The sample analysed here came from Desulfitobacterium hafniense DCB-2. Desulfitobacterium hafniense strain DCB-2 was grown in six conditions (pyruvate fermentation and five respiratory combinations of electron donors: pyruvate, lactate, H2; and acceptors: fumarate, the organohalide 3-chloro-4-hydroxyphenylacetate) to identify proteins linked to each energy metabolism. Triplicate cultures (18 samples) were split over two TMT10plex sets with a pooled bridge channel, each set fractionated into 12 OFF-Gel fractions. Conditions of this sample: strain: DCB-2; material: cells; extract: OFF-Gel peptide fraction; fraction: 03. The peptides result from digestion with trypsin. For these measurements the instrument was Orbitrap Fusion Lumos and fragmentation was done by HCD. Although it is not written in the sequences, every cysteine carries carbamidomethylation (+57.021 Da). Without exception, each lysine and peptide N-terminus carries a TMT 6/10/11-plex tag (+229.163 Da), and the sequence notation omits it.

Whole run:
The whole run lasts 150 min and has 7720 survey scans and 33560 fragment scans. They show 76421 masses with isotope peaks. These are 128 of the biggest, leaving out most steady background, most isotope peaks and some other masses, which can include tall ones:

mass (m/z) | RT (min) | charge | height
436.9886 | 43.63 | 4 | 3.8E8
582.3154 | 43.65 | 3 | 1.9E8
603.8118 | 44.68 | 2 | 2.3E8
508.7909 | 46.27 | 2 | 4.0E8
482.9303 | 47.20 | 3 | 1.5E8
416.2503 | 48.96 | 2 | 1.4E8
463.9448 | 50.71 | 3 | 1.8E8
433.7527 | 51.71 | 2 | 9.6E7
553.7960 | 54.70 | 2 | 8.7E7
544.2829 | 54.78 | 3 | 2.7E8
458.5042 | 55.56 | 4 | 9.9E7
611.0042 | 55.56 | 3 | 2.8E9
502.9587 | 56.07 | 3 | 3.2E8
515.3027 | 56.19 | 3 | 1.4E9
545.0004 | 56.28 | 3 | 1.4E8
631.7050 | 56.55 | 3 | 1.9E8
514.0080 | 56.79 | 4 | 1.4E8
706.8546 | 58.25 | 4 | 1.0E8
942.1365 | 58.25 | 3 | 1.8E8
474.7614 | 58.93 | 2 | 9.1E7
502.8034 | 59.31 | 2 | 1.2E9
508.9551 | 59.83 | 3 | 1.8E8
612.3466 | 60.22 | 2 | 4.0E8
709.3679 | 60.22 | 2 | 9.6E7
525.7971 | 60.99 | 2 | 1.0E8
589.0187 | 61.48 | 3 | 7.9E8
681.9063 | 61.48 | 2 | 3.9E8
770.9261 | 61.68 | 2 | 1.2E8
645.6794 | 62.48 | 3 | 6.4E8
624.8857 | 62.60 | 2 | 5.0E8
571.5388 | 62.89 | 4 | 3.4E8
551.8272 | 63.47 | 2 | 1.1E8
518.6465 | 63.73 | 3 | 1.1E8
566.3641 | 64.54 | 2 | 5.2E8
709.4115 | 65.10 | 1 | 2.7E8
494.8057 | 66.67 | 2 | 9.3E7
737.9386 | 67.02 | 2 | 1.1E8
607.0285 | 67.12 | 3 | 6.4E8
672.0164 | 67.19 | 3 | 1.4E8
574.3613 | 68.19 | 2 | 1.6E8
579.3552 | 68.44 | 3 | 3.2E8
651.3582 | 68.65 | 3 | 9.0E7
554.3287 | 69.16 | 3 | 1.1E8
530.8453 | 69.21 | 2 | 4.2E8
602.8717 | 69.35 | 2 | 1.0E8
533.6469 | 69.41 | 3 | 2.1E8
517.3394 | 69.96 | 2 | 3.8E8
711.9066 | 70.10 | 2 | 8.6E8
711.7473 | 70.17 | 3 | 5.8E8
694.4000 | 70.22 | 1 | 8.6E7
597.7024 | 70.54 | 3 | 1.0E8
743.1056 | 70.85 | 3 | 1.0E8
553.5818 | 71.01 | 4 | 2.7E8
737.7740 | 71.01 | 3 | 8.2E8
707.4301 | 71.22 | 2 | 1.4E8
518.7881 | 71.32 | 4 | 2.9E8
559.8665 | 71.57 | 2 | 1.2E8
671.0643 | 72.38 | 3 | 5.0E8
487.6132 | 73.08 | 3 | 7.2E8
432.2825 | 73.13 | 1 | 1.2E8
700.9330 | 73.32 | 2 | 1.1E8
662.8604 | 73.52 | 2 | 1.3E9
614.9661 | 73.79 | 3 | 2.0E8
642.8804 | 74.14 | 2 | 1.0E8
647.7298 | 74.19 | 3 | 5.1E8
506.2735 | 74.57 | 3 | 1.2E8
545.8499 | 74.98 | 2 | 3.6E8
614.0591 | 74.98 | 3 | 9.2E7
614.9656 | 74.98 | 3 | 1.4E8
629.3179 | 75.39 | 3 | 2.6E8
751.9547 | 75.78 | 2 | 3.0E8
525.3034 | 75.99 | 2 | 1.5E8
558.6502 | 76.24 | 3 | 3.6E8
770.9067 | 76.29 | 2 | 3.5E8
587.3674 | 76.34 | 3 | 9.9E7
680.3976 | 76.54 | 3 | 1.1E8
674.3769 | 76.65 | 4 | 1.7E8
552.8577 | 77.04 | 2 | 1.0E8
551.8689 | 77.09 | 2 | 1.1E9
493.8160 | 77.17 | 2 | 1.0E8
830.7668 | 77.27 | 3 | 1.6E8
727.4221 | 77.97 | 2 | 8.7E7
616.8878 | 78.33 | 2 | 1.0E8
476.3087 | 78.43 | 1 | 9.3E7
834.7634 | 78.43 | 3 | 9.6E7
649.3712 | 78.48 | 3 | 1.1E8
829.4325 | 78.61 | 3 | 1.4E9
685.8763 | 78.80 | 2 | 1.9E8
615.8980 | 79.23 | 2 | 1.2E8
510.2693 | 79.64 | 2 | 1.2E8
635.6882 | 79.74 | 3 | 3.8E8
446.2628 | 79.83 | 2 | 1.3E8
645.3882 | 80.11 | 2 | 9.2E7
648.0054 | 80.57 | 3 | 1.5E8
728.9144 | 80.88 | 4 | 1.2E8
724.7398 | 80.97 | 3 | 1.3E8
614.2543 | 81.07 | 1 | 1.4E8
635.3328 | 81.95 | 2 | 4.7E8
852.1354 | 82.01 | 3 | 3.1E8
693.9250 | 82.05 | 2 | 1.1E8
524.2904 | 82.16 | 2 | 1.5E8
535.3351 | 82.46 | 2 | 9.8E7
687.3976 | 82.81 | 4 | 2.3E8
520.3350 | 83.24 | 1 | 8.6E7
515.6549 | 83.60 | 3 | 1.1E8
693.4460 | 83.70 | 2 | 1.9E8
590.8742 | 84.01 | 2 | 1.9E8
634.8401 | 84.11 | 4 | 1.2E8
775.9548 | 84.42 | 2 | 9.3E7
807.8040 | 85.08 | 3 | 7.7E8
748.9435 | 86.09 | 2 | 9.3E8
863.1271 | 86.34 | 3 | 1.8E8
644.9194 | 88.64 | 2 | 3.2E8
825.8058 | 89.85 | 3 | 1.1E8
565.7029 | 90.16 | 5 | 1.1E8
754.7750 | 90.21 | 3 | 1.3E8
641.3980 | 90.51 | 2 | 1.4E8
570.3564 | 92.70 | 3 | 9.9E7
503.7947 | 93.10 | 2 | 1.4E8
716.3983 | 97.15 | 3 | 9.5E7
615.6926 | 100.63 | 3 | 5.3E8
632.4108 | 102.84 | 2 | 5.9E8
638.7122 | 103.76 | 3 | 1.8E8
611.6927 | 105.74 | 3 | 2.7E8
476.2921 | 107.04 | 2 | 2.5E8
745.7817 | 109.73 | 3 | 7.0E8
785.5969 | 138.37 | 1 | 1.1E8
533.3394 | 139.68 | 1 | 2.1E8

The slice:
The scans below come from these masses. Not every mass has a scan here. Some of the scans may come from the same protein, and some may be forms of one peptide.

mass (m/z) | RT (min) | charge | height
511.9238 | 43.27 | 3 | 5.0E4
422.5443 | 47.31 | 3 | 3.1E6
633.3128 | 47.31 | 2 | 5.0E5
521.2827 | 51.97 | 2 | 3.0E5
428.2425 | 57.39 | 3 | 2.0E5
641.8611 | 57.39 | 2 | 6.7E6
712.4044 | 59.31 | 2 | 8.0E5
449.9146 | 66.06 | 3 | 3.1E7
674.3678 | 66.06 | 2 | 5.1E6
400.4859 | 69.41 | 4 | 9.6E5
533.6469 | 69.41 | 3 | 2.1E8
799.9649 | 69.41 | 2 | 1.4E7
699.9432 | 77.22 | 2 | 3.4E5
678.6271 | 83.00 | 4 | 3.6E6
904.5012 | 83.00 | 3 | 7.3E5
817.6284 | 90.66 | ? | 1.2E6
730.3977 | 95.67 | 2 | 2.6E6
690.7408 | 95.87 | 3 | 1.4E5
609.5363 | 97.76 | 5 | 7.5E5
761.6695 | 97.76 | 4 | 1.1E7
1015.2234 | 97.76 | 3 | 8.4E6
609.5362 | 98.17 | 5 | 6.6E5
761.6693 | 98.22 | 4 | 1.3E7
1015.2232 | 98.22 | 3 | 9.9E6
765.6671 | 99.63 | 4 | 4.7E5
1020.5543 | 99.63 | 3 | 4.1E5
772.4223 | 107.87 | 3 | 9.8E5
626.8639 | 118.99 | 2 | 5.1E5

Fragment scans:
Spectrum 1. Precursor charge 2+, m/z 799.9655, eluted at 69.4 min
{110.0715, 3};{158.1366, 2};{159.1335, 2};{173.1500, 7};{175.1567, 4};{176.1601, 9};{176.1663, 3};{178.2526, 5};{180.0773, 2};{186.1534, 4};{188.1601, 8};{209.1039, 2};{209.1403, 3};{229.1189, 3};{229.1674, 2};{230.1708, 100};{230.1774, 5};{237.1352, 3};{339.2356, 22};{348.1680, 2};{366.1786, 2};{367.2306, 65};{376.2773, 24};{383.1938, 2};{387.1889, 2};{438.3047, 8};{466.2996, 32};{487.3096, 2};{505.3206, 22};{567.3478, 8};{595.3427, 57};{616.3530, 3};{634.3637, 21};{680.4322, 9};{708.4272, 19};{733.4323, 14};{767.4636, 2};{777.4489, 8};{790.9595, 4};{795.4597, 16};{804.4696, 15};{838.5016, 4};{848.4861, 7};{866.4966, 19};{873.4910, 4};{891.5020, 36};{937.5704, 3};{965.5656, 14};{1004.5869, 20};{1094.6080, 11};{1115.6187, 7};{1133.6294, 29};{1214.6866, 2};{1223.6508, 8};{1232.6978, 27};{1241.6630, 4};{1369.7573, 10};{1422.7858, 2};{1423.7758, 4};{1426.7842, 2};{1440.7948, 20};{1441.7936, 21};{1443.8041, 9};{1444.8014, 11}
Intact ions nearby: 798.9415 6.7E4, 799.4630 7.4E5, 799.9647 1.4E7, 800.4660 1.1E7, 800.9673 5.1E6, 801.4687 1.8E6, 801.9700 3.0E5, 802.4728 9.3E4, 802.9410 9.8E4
Putative peptide: HVEISAVEEK
How sure: near certain
Source protein: Alanine--glyoxylate transaminase (Dhaf_4850, B8G0A9)
Interpreted peaks: Imm-H at 110.0715; VE internal at 229.1189; cleaved tag at 230.1708; a(1) at 339.2356; b(1) at 367.2306; y(1) at 376.2773; SAVE internal at 387.1889; a(2) at 438.3047; b(2) at 466.2996; y(2)-H2O at 487.3096; y(2) at 505.3206; a(3) at 567.3478; b(3) at 595.3427; y(3)-H2O at 616.3530; y(3) at 634.3637; a(4) at 680.4322; b(4) at 708.4272; y(4) at 733.4323; a(5) at 767.4636; b(5)-H2O at 777.4489; precursor-H2O++ at 790.9595; b(5) at 795.4597; y(5) at 804.4696; a(6) at 838.5016; b(6)-H2O at 848.4861; b(6) at 866.4966; y(6)-H2O at 873.4910; y(6) at 891.5020; a(7) at 937.5704; b(7) at 965.5656; y(7) at 1004.5869; b(8) at 1094.6080; y(8)-H2O at 1115.6187; y(8) at 1133.6294; y(9)-H2O at 1214.6866; b(9) at 1223.6508; y(9) at 1232.6978

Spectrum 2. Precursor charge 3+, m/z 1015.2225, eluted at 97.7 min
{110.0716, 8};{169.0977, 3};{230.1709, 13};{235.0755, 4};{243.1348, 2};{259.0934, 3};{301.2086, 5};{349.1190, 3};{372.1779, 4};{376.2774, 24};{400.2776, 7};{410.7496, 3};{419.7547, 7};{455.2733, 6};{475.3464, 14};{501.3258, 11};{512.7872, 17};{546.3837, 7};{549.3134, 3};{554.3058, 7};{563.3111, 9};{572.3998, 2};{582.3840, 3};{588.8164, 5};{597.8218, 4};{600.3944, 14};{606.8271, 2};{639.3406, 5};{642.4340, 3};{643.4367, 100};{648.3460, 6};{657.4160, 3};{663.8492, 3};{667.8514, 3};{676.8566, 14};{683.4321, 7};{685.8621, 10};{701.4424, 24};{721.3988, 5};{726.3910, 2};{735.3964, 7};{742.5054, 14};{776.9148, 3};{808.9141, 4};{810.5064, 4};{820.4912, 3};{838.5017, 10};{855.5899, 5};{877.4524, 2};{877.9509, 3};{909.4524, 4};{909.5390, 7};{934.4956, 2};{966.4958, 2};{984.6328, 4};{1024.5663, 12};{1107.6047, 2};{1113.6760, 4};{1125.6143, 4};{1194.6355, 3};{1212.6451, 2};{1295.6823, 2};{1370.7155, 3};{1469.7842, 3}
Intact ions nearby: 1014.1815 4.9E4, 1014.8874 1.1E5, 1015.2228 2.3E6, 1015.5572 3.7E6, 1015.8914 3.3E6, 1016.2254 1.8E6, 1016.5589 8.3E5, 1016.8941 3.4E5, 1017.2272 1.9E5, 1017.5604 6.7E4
Putative peptide: AVTVTHADTSTGVM(ox)SNLEELVPAVK
How sure: near certain
Source protein: Alanine--glyoxylate transaminase (Dhaf_4850, B8G0A9)
Interpreted peaks: Imm-H at 110.0716; PA internal at 169.0977; cleaved tag at 230.1709; M(ox)S internal at 235.0755; LE internal at 243.1348; EE internal at 259.0934; b(1) at 301.2086; M(ox)SN internal at 349.1190; LEE internal at 372.1779; y(1) at 376.2774; b(2) at 400.2776; b(6)-H2O++ at 410.7496; b(6)++ at 419.7547; b(7)++ at 455.2733; y(2) at 475.3464; b(3) at 501.3258; b(8)++ at 512.7872; y(3) at 546.3837; b(9)-H2O++ at 554.3058; b(9)++ at 563.3111; a(4) at 572.3998; b(4)-H2O at 582.3840; b(10)-H2O++ at 597.8218; b(4) at 600.3944; b(10)++ at 606.8271; y(4) at 643.4367; b(11)-H2O++ at 648.3460; b(12)-H2O++ at 676.8566; b(5)-H2O at 683.4321; b(12)++ at 685.8621; b(5) at 701.4424; b(13)-H2O++ at 726.3910; b(13)++ at 735.3964; y(5) at 742.5054; b(14)++ at 808.9141; a(6) at 810.5064; b(6)-H2O at 820.4912; b(6) at 838.5017; y(6) at 855.5899; b(16)++ at 909.4524; b(7) at 909.5390; y(7) at 984.6328; b(8) at 1024.5663; b(9)-H2O at 1107.6047; y(8) at 1113.6760; b(9) at 1125.6143; b(10)-H2O at 1194.6355; b(10) at 1212.6451; b(11)-H2O at 1295.6823; b(12) at 1370.7155; b(13) at 1469.7842

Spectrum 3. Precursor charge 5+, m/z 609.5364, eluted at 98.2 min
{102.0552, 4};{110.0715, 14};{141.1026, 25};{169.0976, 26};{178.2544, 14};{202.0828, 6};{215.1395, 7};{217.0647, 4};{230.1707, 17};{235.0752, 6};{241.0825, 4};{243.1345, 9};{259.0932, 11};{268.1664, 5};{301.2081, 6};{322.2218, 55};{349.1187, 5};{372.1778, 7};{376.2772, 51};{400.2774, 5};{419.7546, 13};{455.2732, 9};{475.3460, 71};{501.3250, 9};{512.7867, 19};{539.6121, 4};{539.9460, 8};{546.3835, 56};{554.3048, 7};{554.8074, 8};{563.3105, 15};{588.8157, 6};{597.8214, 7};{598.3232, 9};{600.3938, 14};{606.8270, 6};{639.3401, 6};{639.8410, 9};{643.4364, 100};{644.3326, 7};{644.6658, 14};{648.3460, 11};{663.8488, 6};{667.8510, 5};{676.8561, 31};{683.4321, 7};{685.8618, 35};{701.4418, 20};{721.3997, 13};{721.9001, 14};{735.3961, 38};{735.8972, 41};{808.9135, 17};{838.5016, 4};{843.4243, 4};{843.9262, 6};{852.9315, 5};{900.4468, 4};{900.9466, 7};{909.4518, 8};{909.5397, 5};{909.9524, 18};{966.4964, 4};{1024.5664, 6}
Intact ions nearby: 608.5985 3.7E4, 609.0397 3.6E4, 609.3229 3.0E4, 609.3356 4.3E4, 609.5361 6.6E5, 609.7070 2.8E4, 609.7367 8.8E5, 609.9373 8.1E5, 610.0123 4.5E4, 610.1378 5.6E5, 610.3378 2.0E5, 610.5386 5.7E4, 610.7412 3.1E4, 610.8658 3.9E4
Same neutral mass as scan 2, in a different charge state. Shared peaks include that scan's b(12)++, b(13)++, b(14)++, b(16)++, y(1), y(2), y(3) and y(4).
Putative peptide: AVTVTHADTSTGVM(ox)SNLEELVPAVK
How sure: near certain
Source protein: Alanine--glyoxylate transaminase (Dhaf_4850, B8G0A9)
Interpreted peaks: Imm-E at 102.0552; Imm-H at 110.0715; PA-CO internal at 141.1026; PA internal at 169.0976; SN internal at 202.0828; LE-CO internal at 215.1395; M(ox)S-H2O internal at 217.0647; cleaved tag at 230.1707; M(ox)S internal at 235.0752; EE-H2O internal at 241.0825; LE internal at 243.1345; EE internal at 259.0932; VPA internal at 268.1664; b(1) at 301.2081; y(4)++ at 322.2218; M(ox)SN internal at 349.1187; LEE internal at 372.1778; y(1) at 376.2772; b(2) at 400.2774; b(6)++ at 419.7546; b(7)++ at 455.2732; y(2) at 475.3460; b(3) at 501.3250; b(8)++ at 512.7867; y(3) at 546.3835; b(9)-H2O++ at 554.3048; b(9)-H2O++ iso1 at 554.8074; b(9)++ at 563.3105; b(10)-H2O++ at 597.8214; b(10)-H2O++ iso1 at 598.3232; b(4) at 600.3938; b(10)++ at 606.8270; y(4) at 643.4364; b(11)-H2O++ at 648.3460; b(12)-H2O++ at 676.8561; b(5)-H2O at 683.4321; b(12)++ at 685.8618; b(5) at 701.4418; b(13)++ at 735.3961; b(13)++ iso1 at 735.8972; b(14)++ at 808.9135; b(6) at 838.5016; b(15)-H2O++ at 843.4243; b(15)-H2O++ iso1 at 843.9262; b(16)-H2O++ at 900.4468; b(16)-NH3++ at 900.9466; b(16)++ at 909.4518; b(7) at 909.5397; b(8) at 1024.5664

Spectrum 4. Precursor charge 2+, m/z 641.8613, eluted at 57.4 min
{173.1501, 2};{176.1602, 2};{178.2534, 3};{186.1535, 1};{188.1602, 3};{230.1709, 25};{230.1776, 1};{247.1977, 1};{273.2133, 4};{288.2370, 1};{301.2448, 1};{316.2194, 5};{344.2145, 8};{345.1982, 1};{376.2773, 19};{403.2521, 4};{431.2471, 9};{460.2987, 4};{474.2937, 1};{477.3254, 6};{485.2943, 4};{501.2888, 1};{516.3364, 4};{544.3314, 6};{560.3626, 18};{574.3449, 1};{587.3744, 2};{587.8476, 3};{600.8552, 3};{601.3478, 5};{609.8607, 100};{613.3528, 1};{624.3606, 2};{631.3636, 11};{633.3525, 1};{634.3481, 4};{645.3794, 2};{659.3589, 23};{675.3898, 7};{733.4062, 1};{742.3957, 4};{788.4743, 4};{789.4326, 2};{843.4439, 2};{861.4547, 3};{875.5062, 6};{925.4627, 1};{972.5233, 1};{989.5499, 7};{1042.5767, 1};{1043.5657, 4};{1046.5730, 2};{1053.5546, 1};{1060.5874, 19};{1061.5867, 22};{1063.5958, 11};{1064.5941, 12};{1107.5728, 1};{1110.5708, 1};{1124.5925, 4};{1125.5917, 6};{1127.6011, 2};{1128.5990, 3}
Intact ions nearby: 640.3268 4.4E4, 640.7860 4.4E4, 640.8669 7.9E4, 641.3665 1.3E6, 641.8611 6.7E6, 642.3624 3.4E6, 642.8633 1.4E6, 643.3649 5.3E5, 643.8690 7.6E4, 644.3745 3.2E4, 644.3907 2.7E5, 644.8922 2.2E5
Putative peptide: NSLDM(ox)TK
How sure: near certain
Source protein: Alanine--glyoxylate transaminase (Dhaf_4850, B8G0A9)
Interpreted peaks: cleaved tag at 230.1709; a(1) at 316.2194; b(1) at 344.2145; y(1) at 376.2773; a(2) at 403.2521; b(2) at 431.2471; y(2)-NH3 at 460.2987; y(2) at 477.3254; a(3) at 516.3364; b(3) at 544.3314; y(3)-CH4SO at 560.3626; precursor-CH4SO++ at 609.8607; y(3) at 624.3606; a(4) at 631.3636; precursor-NH3++ at 633.3525; b(4) at 659.3589; y(4)-CH4SO at 675.3898; b(5)-CH4SO at 742.3957; y(5)-CH4SO at 788.4743; b(6)-CH4SO at 843.4439; y(6)-CH4SO at 875.5062

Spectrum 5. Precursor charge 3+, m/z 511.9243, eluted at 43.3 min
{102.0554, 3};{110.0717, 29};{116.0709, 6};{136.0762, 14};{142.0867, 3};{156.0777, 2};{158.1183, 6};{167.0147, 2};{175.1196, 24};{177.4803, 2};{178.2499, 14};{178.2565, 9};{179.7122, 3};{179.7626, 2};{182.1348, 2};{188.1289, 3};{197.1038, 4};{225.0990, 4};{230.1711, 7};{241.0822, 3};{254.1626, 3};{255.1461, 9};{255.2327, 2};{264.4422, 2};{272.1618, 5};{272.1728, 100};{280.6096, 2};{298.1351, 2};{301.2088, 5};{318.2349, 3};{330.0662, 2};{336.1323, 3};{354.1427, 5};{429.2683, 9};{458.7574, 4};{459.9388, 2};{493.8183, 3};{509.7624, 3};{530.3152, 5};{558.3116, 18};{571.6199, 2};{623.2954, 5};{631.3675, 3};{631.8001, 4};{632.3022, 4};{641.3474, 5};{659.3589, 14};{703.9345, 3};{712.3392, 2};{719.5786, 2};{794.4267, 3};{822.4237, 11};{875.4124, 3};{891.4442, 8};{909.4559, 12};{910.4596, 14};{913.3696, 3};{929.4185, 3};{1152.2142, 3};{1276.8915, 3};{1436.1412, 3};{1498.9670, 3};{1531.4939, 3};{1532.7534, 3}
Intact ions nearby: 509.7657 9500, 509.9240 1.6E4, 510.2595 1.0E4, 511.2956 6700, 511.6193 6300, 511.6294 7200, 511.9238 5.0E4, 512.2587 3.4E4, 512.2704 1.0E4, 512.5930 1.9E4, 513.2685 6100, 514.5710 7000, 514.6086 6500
Putative peptide: AQETYSHTDPR
How sure: near certain
Source protein: Alanine--glyoxylate transaminase (Dhaf_4850, B8G0A9)
Interpreted peaks: Imm-E at 102.0554; Imm-H at 110.0717; Imm-Y at 136.0762; y(1) at 175.1196; SH-CO internal at 197.1038; SH internal at 225.0990; cleaved tag at 230.1711; y(2)-H2O at 254.1626; y(2)-NH3 at 255.1461; y(2) at 272.1728; b(1) at 301.2088; HTD-H2O internal at 336.1323; HTD internal at 354.1427; b(2) at 429.2683; a(3) at 530.3152; b(3) at 558.3116; a(4) at 631.3675; b(9)++ at 631.8001; b(9)++ iso1 at 632.3022; b(4)-H2O at 641.3474; b(4) at 659.3589; y(6) at 712.3392; a(5) at 794.4267; b(5) at 822.4237; y(7) at 875.4124; b(6)-H2O at 891.4442; b(6) at 909.4559; b(6) iso1 at 910.4596

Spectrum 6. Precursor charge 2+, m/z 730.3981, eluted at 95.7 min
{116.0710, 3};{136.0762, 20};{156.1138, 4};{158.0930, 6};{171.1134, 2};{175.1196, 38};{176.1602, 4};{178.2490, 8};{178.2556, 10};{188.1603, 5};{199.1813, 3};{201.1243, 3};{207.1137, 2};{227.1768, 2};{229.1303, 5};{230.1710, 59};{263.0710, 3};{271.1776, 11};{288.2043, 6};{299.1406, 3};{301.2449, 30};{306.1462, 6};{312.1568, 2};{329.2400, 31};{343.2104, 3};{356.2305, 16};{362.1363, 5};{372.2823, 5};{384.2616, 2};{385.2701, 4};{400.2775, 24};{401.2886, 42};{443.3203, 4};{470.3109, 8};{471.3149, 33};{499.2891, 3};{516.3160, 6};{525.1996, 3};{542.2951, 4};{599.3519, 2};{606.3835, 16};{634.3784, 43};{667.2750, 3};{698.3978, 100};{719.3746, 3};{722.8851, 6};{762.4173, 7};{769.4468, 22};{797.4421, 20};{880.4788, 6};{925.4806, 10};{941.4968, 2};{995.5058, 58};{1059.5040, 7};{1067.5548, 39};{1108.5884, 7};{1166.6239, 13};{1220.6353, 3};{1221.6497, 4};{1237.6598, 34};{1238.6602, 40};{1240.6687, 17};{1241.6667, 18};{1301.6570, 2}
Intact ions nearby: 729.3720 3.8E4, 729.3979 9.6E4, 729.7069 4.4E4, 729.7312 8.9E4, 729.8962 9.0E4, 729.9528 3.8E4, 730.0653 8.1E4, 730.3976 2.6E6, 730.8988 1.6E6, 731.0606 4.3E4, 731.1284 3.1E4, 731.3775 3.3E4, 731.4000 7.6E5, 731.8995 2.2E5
Putative peptide: VAAYYM(ox)DILR
How sure: near certain
Source protein: Alanine--glyoxylate transaminase (Dhaf_4850, B8G0A9)
Interpreted peaks: Imm-Y at 136.0762; y(1)-NH3 at 158.0930; y(1) at 175.1196; cleaved tag at 230.1710; y(2)-NH3 at 271.1776; y(2) at 288.2043; a(1) at 301.2449; AAY internal at 306.1462; b(1) at 329.2400; a(2) at 372.2823; y(3)-NH3 at 384.2616; b(2) at 400.2775; y(3) at 401.2886; a(3) at 443.3203; b(3) at 471.3149; y(4)-NH3 at 499.2891; y(4) at 516.3160; y(5)-CH4SO at 599.3519; a(4) at 606.3835; b(4) at 634.3784; precursor-CH4SO++ at 698.3978; y(6)-CH4SO at 762.4173; a(5) at 769.4468; b(5) at 797.4421; b(6)-CH4SO at 880.4788; y(7)-CH4SO at 925.4806; b(7)-CH4SO at 995.5058; b(7) at 1059.5040; y(9)-CH4SO at 1067.5548; b(8)-CH4SO at 1108.5884

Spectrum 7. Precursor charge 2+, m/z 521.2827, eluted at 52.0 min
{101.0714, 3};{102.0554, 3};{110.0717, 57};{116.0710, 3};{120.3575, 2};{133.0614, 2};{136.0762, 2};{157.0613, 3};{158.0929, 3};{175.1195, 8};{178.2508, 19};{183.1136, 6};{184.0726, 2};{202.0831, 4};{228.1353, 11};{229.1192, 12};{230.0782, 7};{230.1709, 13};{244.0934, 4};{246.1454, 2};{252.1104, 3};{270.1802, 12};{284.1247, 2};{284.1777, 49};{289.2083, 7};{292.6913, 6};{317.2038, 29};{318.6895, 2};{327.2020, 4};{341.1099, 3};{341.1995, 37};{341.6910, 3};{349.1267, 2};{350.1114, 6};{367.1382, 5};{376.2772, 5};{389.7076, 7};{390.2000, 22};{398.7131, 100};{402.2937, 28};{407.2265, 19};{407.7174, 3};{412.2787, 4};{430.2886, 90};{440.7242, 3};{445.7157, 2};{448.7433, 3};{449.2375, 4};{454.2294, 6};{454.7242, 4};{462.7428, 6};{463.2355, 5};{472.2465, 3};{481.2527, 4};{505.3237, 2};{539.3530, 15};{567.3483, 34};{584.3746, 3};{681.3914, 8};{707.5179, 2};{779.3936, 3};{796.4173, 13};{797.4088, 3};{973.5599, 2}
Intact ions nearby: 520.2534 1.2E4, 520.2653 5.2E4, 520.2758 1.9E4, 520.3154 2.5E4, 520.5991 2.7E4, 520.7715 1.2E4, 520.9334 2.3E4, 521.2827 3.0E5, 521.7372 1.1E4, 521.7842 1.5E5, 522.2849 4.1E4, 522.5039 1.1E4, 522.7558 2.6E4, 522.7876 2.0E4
Putative peptide: SLHNDQV
How sure: very likely
Source protein: Antitoxin (Dhaf_3875, B8FSA3)
Interpreted peaks: Imm-Q at 101.0714; Imm-H at 110.0717; ND-CO internal at 202.0831; y(2)-H2O at 228.1353; y(2)-NH3 at 229.1192; ND internal at 230.0782; cleaved tag at 230.1709; DQ internal at 244.0934; y(2) at 246.1454; HN internal at 252.1104; a(1) at 289.2083; b(1) at 317.2038; b(4)++ at 341.1995; HND internal at 367.1382; b(5)-H2O++ at 389.7076; b(5)-NH3++ at 390.2000; b(5)++ at 398.7131; a(2) at 402.2937; b(2)-H2O at 412.2787; b(2) at 430.2886; b(6)-NH3++ at 454.2294; b(6)++ at 462.7428; a(3) at 539.3530; b(3) at 567.3483; b(4) at 681.3914; b(5)-NH3 at 779.3936; b(5) at 796.4173

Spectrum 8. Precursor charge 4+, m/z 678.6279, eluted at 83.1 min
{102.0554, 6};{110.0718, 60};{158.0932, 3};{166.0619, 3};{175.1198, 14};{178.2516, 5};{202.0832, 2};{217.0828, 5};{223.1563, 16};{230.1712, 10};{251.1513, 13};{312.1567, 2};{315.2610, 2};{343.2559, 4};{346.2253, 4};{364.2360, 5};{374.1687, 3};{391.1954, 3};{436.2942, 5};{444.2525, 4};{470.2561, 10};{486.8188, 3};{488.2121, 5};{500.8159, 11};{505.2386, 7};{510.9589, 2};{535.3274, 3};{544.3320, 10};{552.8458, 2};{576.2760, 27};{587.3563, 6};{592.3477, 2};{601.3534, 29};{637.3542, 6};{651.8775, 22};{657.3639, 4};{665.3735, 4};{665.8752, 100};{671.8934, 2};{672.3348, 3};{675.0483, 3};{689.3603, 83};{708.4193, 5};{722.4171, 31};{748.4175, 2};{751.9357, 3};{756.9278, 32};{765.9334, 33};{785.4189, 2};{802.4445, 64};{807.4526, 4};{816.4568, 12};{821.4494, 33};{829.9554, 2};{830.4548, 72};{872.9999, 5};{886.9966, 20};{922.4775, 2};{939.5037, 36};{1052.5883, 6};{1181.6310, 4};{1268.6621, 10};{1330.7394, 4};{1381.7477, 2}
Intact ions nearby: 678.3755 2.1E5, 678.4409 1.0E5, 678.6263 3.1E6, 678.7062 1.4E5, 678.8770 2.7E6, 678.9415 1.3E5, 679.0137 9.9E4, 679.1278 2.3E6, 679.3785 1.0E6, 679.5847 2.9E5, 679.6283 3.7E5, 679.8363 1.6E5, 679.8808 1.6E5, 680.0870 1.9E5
Putative peptide: IKGNESNEISEIHILANSER
How sure: near certain
Source protein: Uncharacterized protein (Dhaf_0460, B8G204)
Interpreted peaks: Imm-E at 102.0554; Imm-H at 110.0718; y(1)-NH3 at 158.0932; y(1) at 175.1198; SN internal at 202.0832; ES internal at 217.0828; IH-CO internal at 223.1563; cleaved tag at 230.1712; IH internal at 251.1513; a(1) at 315.2610; b(1) at 343.2559; IHI internal at 364.2360; y(3)-NH3 at 374.1687; y(3) at 391.1954; b(4)++ at 436.2942; y(8)++ at 470.2561; y(4)-NH3 at 488.2121; b(5)++ at 500.8159; y(4) at 505.2386; b(6)-H2O++ at 535.3274; b(6)++ at 544.3320; y(5) at 576.2760; b(7)-H2O++ at 592.3477; b(7)++ at 601.3534; b(13)+++ at 637.3542; b(8)-NH3++ at 657.3639; b(8)++ at 665.8752; y(6)-NH3 at 672.3348; b(14)+++ at 675.0483; y(6) at 689.3603; b(9)++ at 722.4171; b(10)-H2O++ at 756.9278; b(10)++ at 765.9334; y(7)-NH3 at 785.4189; y(7) at 802.4445; b(11)-H2O++ at 821.4494; b(11)++ at 830.4548; b(12)++ at 886.9966; y(8)-NH3 at 922.4775; y(8) at 939.5037; y(9) at 1052.5883; y(10) at 1181.6310; y(11) at 1268.6621; b(8) at 1330.7394; y(12) at 1381.7477

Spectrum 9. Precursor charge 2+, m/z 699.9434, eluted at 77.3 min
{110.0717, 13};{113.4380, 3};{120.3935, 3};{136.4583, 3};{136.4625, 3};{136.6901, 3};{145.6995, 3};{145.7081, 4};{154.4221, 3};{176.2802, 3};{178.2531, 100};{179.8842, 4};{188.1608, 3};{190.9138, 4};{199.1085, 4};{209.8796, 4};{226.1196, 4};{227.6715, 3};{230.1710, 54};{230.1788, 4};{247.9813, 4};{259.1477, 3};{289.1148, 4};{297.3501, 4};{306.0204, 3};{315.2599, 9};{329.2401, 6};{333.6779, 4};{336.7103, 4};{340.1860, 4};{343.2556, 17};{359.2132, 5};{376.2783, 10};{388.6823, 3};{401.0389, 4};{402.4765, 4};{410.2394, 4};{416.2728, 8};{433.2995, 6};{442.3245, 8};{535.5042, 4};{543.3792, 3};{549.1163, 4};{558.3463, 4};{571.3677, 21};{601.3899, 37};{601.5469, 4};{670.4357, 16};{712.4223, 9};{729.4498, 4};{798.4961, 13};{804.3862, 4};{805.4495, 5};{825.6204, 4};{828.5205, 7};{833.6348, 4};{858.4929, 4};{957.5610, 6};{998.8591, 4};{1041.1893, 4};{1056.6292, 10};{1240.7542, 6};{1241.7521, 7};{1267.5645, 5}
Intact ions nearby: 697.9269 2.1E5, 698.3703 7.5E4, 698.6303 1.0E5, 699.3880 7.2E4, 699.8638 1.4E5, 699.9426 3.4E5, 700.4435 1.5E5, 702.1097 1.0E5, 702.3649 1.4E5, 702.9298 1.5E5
Putative peptide: IVEVQPAGK
How sure: near certain
Source protein: Methionyl-tRNA formyltransferase (fmt, B8FS80)
Interpreted peaks: PAG internal at 226.1196; cleaved tag at 230.1710; a(1) at 315.2599; b(1) at 343.2556; y(1) at 376.2783; y(2)-NH3 at 416.2728; y(2) at 433.2995; b(2) at 442.3245; b(3) at 571.3677; y(4) at 601.3899; b(4) at 670.4357; y(5)-NH3 at 712.4223; y(5) at 729.4498; b(5) at 798.4961; y(6) at 828.5205; y(7) at 957.5610; y(8) at 1056.6292

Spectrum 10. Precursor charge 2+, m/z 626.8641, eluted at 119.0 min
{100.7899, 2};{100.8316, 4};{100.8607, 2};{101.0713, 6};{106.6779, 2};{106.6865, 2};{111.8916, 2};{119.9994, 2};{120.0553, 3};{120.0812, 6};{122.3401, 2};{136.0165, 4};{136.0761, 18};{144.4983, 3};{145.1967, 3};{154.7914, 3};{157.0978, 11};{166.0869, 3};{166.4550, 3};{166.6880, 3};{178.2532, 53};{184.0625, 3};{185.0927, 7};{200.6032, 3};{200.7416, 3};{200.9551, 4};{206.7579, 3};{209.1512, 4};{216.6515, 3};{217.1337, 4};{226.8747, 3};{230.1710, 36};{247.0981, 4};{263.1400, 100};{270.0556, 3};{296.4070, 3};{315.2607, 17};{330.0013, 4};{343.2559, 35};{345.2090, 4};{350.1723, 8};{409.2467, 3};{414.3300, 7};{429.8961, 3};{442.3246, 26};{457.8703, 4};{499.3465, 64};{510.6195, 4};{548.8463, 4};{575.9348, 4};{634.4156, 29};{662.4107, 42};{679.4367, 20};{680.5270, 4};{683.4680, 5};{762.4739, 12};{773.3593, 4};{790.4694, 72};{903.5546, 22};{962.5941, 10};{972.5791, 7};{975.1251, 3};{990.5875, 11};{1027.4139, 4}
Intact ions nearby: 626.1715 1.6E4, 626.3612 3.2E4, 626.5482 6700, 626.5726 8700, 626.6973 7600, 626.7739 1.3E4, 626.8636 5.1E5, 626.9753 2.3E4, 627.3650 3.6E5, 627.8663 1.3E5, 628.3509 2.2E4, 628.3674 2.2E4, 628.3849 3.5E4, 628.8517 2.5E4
Putative peptide: LVGYQLSPF
How sure: near certain
Source protein: DNA topoisomerase 1 (topA, B8FRH3)
Interpreted peaks: Imm-Q at 101.0713; Imm-F at 120.0812; Imm-Y at 136.0761; VG internal at 157.0978; y(1) at 166.0869; SP internal at 185.0927; cleaved tag at 230.1710; y(2) at 263.1400; a(1) at 315.2607; b(1) at 343.2559; y(3) at 350.1723; a(2) at 414.3300; b(2) at 442.3246; b(3) at 499.3465; a(4) at 634.4156; b(4) at 662.4107; a(5) at 762.4739; b(5) at 790.4694; b(6) at 903.5546; a(7) at 962.5941; b(7)-H2O at 972.5791; b(7) at 990.5875

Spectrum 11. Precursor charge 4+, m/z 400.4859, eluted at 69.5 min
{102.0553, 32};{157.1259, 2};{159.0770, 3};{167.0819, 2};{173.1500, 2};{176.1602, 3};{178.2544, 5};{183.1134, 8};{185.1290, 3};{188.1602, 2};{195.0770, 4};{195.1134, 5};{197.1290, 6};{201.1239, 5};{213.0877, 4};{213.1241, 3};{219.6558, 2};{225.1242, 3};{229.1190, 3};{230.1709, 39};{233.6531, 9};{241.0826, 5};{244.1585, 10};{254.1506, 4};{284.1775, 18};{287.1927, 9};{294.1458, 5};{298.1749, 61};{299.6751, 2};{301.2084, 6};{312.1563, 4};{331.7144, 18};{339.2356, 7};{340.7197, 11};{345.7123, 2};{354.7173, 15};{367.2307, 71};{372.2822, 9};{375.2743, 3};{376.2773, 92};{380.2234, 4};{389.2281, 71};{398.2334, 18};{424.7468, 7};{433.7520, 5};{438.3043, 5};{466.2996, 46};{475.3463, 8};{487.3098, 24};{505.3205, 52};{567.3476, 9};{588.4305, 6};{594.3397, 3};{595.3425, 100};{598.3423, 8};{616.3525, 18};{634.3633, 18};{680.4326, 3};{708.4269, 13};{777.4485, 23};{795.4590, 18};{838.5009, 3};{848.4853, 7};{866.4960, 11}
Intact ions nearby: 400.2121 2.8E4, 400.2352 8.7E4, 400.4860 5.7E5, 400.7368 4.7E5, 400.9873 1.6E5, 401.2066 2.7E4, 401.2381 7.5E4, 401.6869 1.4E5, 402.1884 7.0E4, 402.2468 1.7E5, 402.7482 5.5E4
Same neutral mass as scan 1, at another charge and at about the same time. The peaks in common include scan 1's b(2), b(3), b(4), b(5), b(6), y(1), y(2) and y(3).
Putative peptide: HVEISAVEEK
How sure: near certain
Source protein: Alanine--glyoxylate transaminase (Dhaf_4850, B8G0A9)
Interpreted peaks: Imm-E at 102.0553; SA internal at 159.0770; IS-H2O internal at 183.1134; IS internal at 201.1239; VE internal at 229.1190; cleaved tag at 230.1709; b(2)++ at 233.6531; y(2)-H2O++ at 244.1585; b(3)++ at 298.1749; a(1) at 339.2356; b(4)-H2O++ at 345.7123; b(4)++ at 354.7173; b(1) at 367.2307; y(1) at 376.2773; b(5)-H2O++ at 389.2281; b(5)++ at 398.2334; b(6)-H2O++ at 424.7468; b(6)++ at 433.7520; a(2) at 438.3043; b(2) at 466.2996; y(2)-H2O at 487.3098; y(2) at 505.3205; a(3) at 567.3476; b(3) at 595.3425; y(3)-H2O at 616.3525; y(3) at 634.3633; a(4) at 680.4326; b(4) at 708.4269; b(5)-H2O at 777.4485; b(5) at 795.4590; a(6) at 838.5009; b(6)-H2O at 848.4853; b(6) at 866.4960

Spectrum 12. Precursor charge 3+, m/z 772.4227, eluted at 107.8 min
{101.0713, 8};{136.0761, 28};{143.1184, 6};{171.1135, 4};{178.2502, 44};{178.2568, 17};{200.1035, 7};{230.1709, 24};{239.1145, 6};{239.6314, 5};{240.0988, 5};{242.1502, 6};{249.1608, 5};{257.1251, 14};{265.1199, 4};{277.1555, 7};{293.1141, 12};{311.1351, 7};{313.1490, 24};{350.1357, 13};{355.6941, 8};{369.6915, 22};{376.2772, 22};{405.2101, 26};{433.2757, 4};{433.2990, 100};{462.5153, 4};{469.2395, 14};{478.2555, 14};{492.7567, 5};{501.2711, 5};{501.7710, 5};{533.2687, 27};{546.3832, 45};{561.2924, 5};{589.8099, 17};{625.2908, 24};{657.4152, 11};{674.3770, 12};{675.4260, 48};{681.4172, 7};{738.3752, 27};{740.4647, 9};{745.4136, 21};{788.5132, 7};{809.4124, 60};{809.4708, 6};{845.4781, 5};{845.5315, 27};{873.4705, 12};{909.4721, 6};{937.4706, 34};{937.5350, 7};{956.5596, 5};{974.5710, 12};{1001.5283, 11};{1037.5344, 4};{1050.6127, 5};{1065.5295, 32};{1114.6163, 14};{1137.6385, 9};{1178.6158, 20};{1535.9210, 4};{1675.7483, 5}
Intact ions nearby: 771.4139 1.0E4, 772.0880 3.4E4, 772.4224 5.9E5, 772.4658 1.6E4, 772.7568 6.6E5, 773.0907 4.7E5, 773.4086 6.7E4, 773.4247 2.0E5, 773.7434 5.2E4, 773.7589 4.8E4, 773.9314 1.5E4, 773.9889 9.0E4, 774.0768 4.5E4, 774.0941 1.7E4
Putative peptide: TM(ox)M(ox)LAQQLYEGIELGK
How sure: near certain
Source protein: DNA topoisomerase 1 (topA, B8FRH3)
Interpreted peaks: Imm-Q at 101.0713; Imm-Y at 136.0761; GI-CO internal at 143.1184; GI internal at 171.1135; AQ internal at 200.1035; cleaved tag at 230.1709; QL internal at 242.1502; LY-CO internal at 249.1608; QQ internal at 257.1251; YE-CO internal at 265.1199; LY internal at 277.1555; YE internal at 293.1141; YEG internal at 350.1357; y(1) at 376.2772; y(2) at 433.2990; b(2) at 478.2555; y(3) at 546.3832; b(3)-CH4SO at 561.2924; b(3) at 625.2908; y(4)-H2O at 657.4152; b(4)-CH4SO at 674.3770; y(4) at 675.4260; b(4) at 738.3752; y(11)-NH3++ at 745.4136; y(5) at 788.5132; b(5) at 809.4124; y(6) at 845.5315; b(6)-CH4SO at 873.4705; a(6) at 909.4721; b(6) at 937.4706; y(7)-H2O at 956.5596; y(7) at 974.5710; b(7)-CH4SO at 1001.5283; a(7) at 1037.5344; b(7) at 1065.5295; b(8)-CH4SO at 1114.6163; y(8) at 1137.6385; b(8) at 1178.6158

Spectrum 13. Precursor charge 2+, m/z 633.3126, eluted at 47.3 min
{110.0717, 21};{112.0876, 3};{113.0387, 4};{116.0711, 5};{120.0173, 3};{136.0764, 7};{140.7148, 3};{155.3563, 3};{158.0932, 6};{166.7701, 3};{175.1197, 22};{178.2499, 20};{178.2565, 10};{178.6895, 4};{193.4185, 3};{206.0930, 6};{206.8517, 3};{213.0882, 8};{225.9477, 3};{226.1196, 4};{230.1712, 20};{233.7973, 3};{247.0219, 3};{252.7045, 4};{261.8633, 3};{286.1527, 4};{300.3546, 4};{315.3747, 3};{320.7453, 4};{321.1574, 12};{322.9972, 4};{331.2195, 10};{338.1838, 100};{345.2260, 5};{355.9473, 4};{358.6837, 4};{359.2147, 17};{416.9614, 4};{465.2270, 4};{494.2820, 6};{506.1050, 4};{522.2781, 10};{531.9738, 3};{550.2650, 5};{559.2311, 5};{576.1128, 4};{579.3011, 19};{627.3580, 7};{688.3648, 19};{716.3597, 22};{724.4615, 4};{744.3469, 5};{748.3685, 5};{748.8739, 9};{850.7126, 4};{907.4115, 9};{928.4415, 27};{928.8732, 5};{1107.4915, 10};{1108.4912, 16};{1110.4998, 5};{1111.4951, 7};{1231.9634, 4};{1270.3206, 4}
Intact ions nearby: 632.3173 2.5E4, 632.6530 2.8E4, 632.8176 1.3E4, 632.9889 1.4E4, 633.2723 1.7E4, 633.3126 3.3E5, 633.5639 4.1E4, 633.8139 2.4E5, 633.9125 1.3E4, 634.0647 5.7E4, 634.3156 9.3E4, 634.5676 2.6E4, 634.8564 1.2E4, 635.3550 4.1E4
Putative peptide: EYGHPDYR
How sure: near certain
Source protein: Alanine--glyoxylate transaminase (Dhaf_4850, B8G0A9)
Interpreted peaks: Imm-H at 110.0717; Imm-R-NH3 at 112.0876; Imm-Y at 136.0764; y(1)-NH3 at 158.0932; y(1) at 175.1197; PD internal at 213.0882; cleaved tag at 230.1712; y(2)-NH3 at 321.1574; a(1) at 331.2195; y(2) at 338.1838; b(4)++ at 358.6837; b(1) at 359.2147; a(2) at 494.2820; b(2) at 522.2781; y(4) at 550.2650; b(3) at 579.3011; a(4) at 688.3648; b(4) at 716.3597; y(6) at 744.3469; y(7) at 907.4115; b(6) at 928.4415

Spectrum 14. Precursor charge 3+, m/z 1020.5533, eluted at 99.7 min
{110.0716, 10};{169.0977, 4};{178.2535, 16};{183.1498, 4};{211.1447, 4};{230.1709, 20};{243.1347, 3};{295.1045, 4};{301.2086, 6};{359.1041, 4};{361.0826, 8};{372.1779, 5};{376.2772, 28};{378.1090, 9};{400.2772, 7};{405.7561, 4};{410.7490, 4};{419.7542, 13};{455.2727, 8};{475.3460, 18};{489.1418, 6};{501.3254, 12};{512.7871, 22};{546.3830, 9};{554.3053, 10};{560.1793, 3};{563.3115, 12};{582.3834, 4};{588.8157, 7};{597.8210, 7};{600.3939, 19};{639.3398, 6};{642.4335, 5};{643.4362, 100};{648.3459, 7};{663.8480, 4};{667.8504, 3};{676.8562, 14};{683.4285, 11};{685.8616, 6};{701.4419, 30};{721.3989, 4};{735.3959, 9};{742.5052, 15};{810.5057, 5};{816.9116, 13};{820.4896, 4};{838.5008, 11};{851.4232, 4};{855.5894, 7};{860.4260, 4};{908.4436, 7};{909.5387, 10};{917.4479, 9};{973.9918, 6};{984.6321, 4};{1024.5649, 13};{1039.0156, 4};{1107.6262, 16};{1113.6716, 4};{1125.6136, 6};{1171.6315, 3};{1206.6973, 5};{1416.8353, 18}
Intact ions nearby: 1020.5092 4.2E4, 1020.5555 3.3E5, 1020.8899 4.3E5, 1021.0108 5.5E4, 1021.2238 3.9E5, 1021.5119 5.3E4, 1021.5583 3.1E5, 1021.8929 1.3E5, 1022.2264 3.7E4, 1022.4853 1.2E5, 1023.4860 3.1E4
Compared with scan 2, this peptide measures about 15.99 Da heavier. The peaks in common include that scan's y(1), y(2), y(3), y(4), y(5), y(6), y(7) and y(8). Shifted by that mass, divided by the ion's charge: that scan's b(14)++ to 816.9116, b(16)++ to 917.4479.
Putative peptide: AVTVTHADTSTGVM(diox)SNLEELVPAVK
How sure: very likely
Source protein: Alanine--glyoxylate transaminase (Dhaf_4850, B8G0A9)
Interpreted peaks: Imm-H at 110.0716; PA internal at 169.0977; cleaved tag at 230.1709; LE internal at 243.1347; b(1) at 301.2086; LEE internal at 372.1779; y(1) at 376.2772; b(2) at 400.2772; b(6)-H2O++ at 410.7490; b(6)++ at 419.7542; b(7)++ at 455.2727; y(2) at 475.3460; b(3) at 501.3254; b(8)++ at 512.7871; y(3) at 546.3830; b(9)-H2O++ at 554.3053; b(9)++ at 563.3115; b(4)-H2O at 582.3834; b(10)-H2O++ at 597.8210; b(4) at 600.3939; y(4) at 643.4362; b(11)-H2O++ at 648.3459; b(12)-H2O++ at 676.8562; b(5)-H2O at 683.4285; b(12)++ at 685.8616; b(5) at 701.4419; b(13)++ at 735.3959; y(5) at 742.5052; a(6) at 810.5057; b(14)++ at 816.9116; b(6)-H2O at 820.4896; b(6) at 838.5008; b(15)-H2O++ at 851.4232; y(6) at 855.5894; b(15)++ at 860.4260; b(16)-H2O++ at 908.4436; b(7) at 909.5387; b(16)++ at 917.4479; b(17)++ at 973.9918; y(7) at 984.6321; b(8) at 1024.5649; y(8) at 1113.6716; b(9) at 1125.6136

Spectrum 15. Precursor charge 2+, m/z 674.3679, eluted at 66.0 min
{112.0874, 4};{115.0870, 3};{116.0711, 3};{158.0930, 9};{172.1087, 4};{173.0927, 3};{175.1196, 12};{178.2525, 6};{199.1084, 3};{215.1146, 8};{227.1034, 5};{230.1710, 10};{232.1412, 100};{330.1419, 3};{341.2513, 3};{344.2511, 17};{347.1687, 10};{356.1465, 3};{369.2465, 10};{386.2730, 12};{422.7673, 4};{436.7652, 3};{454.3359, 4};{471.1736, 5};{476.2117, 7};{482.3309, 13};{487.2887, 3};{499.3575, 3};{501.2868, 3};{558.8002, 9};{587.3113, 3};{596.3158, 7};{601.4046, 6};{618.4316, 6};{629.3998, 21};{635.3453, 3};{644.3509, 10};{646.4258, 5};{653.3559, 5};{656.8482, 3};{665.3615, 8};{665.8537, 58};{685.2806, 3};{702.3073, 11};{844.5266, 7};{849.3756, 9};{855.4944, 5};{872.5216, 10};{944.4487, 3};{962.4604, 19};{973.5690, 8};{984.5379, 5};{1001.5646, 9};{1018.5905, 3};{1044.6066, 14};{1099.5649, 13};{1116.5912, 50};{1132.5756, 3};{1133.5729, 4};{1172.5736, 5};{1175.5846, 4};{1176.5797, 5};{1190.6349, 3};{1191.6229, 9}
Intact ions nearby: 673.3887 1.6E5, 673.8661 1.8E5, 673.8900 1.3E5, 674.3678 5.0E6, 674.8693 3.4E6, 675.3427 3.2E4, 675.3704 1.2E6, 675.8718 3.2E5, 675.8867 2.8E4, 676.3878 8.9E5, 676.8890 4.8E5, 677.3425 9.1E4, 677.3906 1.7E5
Putative peptide: RLFPEEDGR
How sure: near certain
Source protein: CRISPR-associated protein, CT1132 family (Dhaf_3938, B8FSG4)
Interpreted peaks: Imm-R-NH3 at 112.0874; y(1)-NH3 at 158.0930; y(1) at 175.1196; PE-CO internal at 199.1084; y(2)-NH3 at 215.1146; PE internal at 227.1034; cleaved tag at 230.1710; y(2) at 232.1412; y(3)-NH3 at 330.1419; y(3) at 347.1687; PEE internal at 356.1465; b(1) at 386.2730; b(5)++ at 436.7652; PEED internal at 471.1736; y(4) at 476.2117; b(2)-NH3 at 482.3309; b(2) at 499.3575; b(6)++ at 501.2868; b(7)++ at 558.8002; b(8)++ at 587.3113; a(3) at 618.4316; b(3)-NH3 at 629.3998; b(3) at 646.4258; precursor-H2O++ at 665.3615; precursor-NH3++ at 665.8537; y(6)-NH3 at 685.2806; y(6) at 702.3073; a(5) at 844.5266; y(7) at 849.3756; b(5)-NH3 at 855.4944; b(5) at 872.5216; y(8)-H2O at 944.4487; y(8) at 962.4604; a(6) at 973.5690; b(6)-NH3 at 984.5379; b(6) at 1001.5646; b(7)-NH3 at 1099.5649; b(7) at 1116.5912

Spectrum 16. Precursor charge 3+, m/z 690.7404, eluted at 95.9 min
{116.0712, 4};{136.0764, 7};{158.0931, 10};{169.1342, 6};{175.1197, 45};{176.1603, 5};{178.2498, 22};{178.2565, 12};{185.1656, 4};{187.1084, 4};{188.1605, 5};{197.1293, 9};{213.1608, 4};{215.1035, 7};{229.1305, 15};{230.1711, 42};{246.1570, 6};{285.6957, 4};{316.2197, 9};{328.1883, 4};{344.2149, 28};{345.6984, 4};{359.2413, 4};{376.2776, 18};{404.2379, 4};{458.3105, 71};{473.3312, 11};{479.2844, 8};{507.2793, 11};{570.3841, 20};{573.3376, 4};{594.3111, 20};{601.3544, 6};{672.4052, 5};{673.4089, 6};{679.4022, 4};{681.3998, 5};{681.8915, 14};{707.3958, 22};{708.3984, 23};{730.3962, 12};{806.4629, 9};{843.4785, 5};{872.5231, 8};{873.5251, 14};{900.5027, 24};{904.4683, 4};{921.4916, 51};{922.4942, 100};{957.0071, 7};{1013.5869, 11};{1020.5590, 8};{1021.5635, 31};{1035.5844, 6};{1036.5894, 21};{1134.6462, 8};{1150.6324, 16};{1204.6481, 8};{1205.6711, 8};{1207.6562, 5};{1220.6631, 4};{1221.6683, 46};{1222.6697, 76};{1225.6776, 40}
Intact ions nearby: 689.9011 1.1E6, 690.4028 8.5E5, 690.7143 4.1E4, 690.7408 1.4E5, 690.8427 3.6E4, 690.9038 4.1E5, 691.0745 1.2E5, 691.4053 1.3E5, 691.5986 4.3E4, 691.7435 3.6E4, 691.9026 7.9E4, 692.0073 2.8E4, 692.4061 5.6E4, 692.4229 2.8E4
Putative peptide: TAAQELGLPVYQPPK
How sure: very likely
Source protein: Methionyl-tRNA formyltransferase (fmt, B8FS80)
Interpreted peaks: Imm-Y at 136.0764; cleaved tag at 230.1711; y(3)++ at 285.6957; y(1) at 376.2776; y(2) at 473.3312; y(3) at 570.3841; b(4) at 601.3544; b(5) at 730.3962; b(6) at 843.4785; b(7) at 900.5027; b(8) at 1013.5869
Likely co-fragmented peptide: NYSIVDVIAR, charge 2, m/z 689.90; its peaks: y(1) at 175.1197; y(2) at 246.1570; y(3) at 359.2413; y(4) at 458.3105; b(2) at 507.2793; y(5) at 573.3376; b(3) at 594.3111; y(6) at 672.4052; b(4) at 707.3958; b(5) at 806.4629; y(8) at 872.5231; b(6) at 921.4916; b(7) at 1020.5590; y(9) at 1035.5844

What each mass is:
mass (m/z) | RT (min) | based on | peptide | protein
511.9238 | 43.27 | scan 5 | AQETYSHTDPR | Alanine--glyoxylate transaminase (B8G0A9)
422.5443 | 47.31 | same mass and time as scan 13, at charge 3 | EYGHPDYR | Alanine--glyoxylate transaminase (B8G0A9)
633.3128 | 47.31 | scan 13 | EYGHPDYR | Alanine--glyoxylate transaminase (B8G0A9)
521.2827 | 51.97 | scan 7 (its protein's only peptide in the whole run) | SLHNDQV | Antitoxin (B8FSA3) (rests on one peptide)
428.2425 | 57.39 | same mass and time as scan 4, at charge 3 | NSLDM(ox)TK | Alanine--glyoxylate transaminase (B8G0A9)
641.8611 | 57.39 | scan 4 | NSLDM(ox)TK | Alanine--glyoxylate transaminase (B8G0A9)
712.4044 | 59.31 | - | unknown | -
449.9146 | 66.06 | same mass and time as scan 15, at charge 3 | RLFPEEDGR | CRISPR-associated protein, CT1132 family (B8FSG4)
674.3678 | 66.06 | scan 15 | RLFPEEDGR | CRISPR-associated protein, CT1132 family (B8FSG4)
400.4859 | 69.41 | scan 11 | HVEISAVEEK | Alanine--glyoxylate transaminase (B8G0A9)
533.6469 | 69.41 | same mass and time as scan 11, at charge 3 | HVEISAVEEK | Alanine--glyoxylate transaminase (B8G0A9)
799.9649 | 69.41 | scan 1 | HVEISAVEEK | Alanine--glyoxylate transaminase (B8G0A9)
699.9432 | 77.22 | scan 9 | IVEVQPAGK | fmt
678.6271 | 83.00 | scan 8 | IKGNESNEISEIHILANSER | Uncharacterized protein (B8G204)
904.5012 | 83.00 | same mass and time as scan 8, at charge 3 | IKGNESNEISEIHILANSER | Uncharacterized protein (B8G204)
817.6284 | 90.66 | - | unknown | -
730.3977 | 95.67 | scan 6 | VAAYYM(ox)DILR | Alanine--glyoxylate transaminase (B8G0A9)
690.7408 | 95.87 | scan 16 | TAAQELGLPVYQPPK | fmt
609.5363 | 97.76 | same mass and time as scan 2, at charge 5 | AVTVTHADTSTGVM(ox)SNLEELVPAVK | Alanine--glyoxylate transaminase (B8G0A9)
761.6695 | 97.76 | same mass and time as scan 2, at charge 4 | AVTVTHADTSTGVM(ox)SNLEELVPAVK | Alanine--glyoxylate transaminase (B8G0A9)
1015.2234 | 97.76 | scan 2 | AVTVTHADTSTGVM(ox)SNLEELVPAVK | Alanine--glyoxylate transaminase (B8G0A9)
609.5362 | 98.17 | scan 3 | AVTVTHADTSTGVM(ox)SNLEELVPAVK | Alanine--glyoxylate transaminase (B8G0A9)
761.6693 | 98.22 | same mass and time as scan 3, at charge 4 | AVTVTHADTSTGVM(ox)SNLEELVPAVK | Alanine--glyoxylate transaminase (B8G0A9)
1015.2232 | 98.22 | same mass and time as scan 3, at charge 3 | AVTVTHADTSTGVM(ox)SNLEELVPAVK | Alanine--glyoxylate transaminase (B8G0A9)
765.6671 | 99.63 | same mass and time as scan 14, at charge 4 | AVTVTHADTSTGVM(diox)SNLEELVPAVK | Alanine--glyoxylate transaminase (B8G0A9)
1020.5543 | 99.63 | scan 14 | AVTVTHADTSTGVM(diox)SNLEELVPAVK | Alanine--glyoxylate transaminase (B8G0A9)
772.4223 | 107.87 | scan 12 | TM(ox)M(ox)LAQQLYEGIELGK | topA
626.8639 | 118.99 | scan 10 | LVGYQLSPF | topA

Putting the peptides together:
- Scans 1, 2, 3, 4, 5, 6, 11, 13 and 14: 6 peptides of Alanine--glyoxylate transaminase (Dhaf_4850, B8G0A9). These scans cover residues 24-34, 41-47, 114-123, 131-155, 179-186 and 223-232 of its 390 residues.
- Scans 9 and 16: 2 peptides of Methionyl-tRNA formyltransferase (fmt, B8FS80). These scans cover residues 50-64 and 291-299 of its 320 residues.
- Scans 10 and 12: 2 peptides of DNA topoisomerase 1 (topA, B8FRH3). These scans cover residues 145-153 and 274-289 of its 696 residues.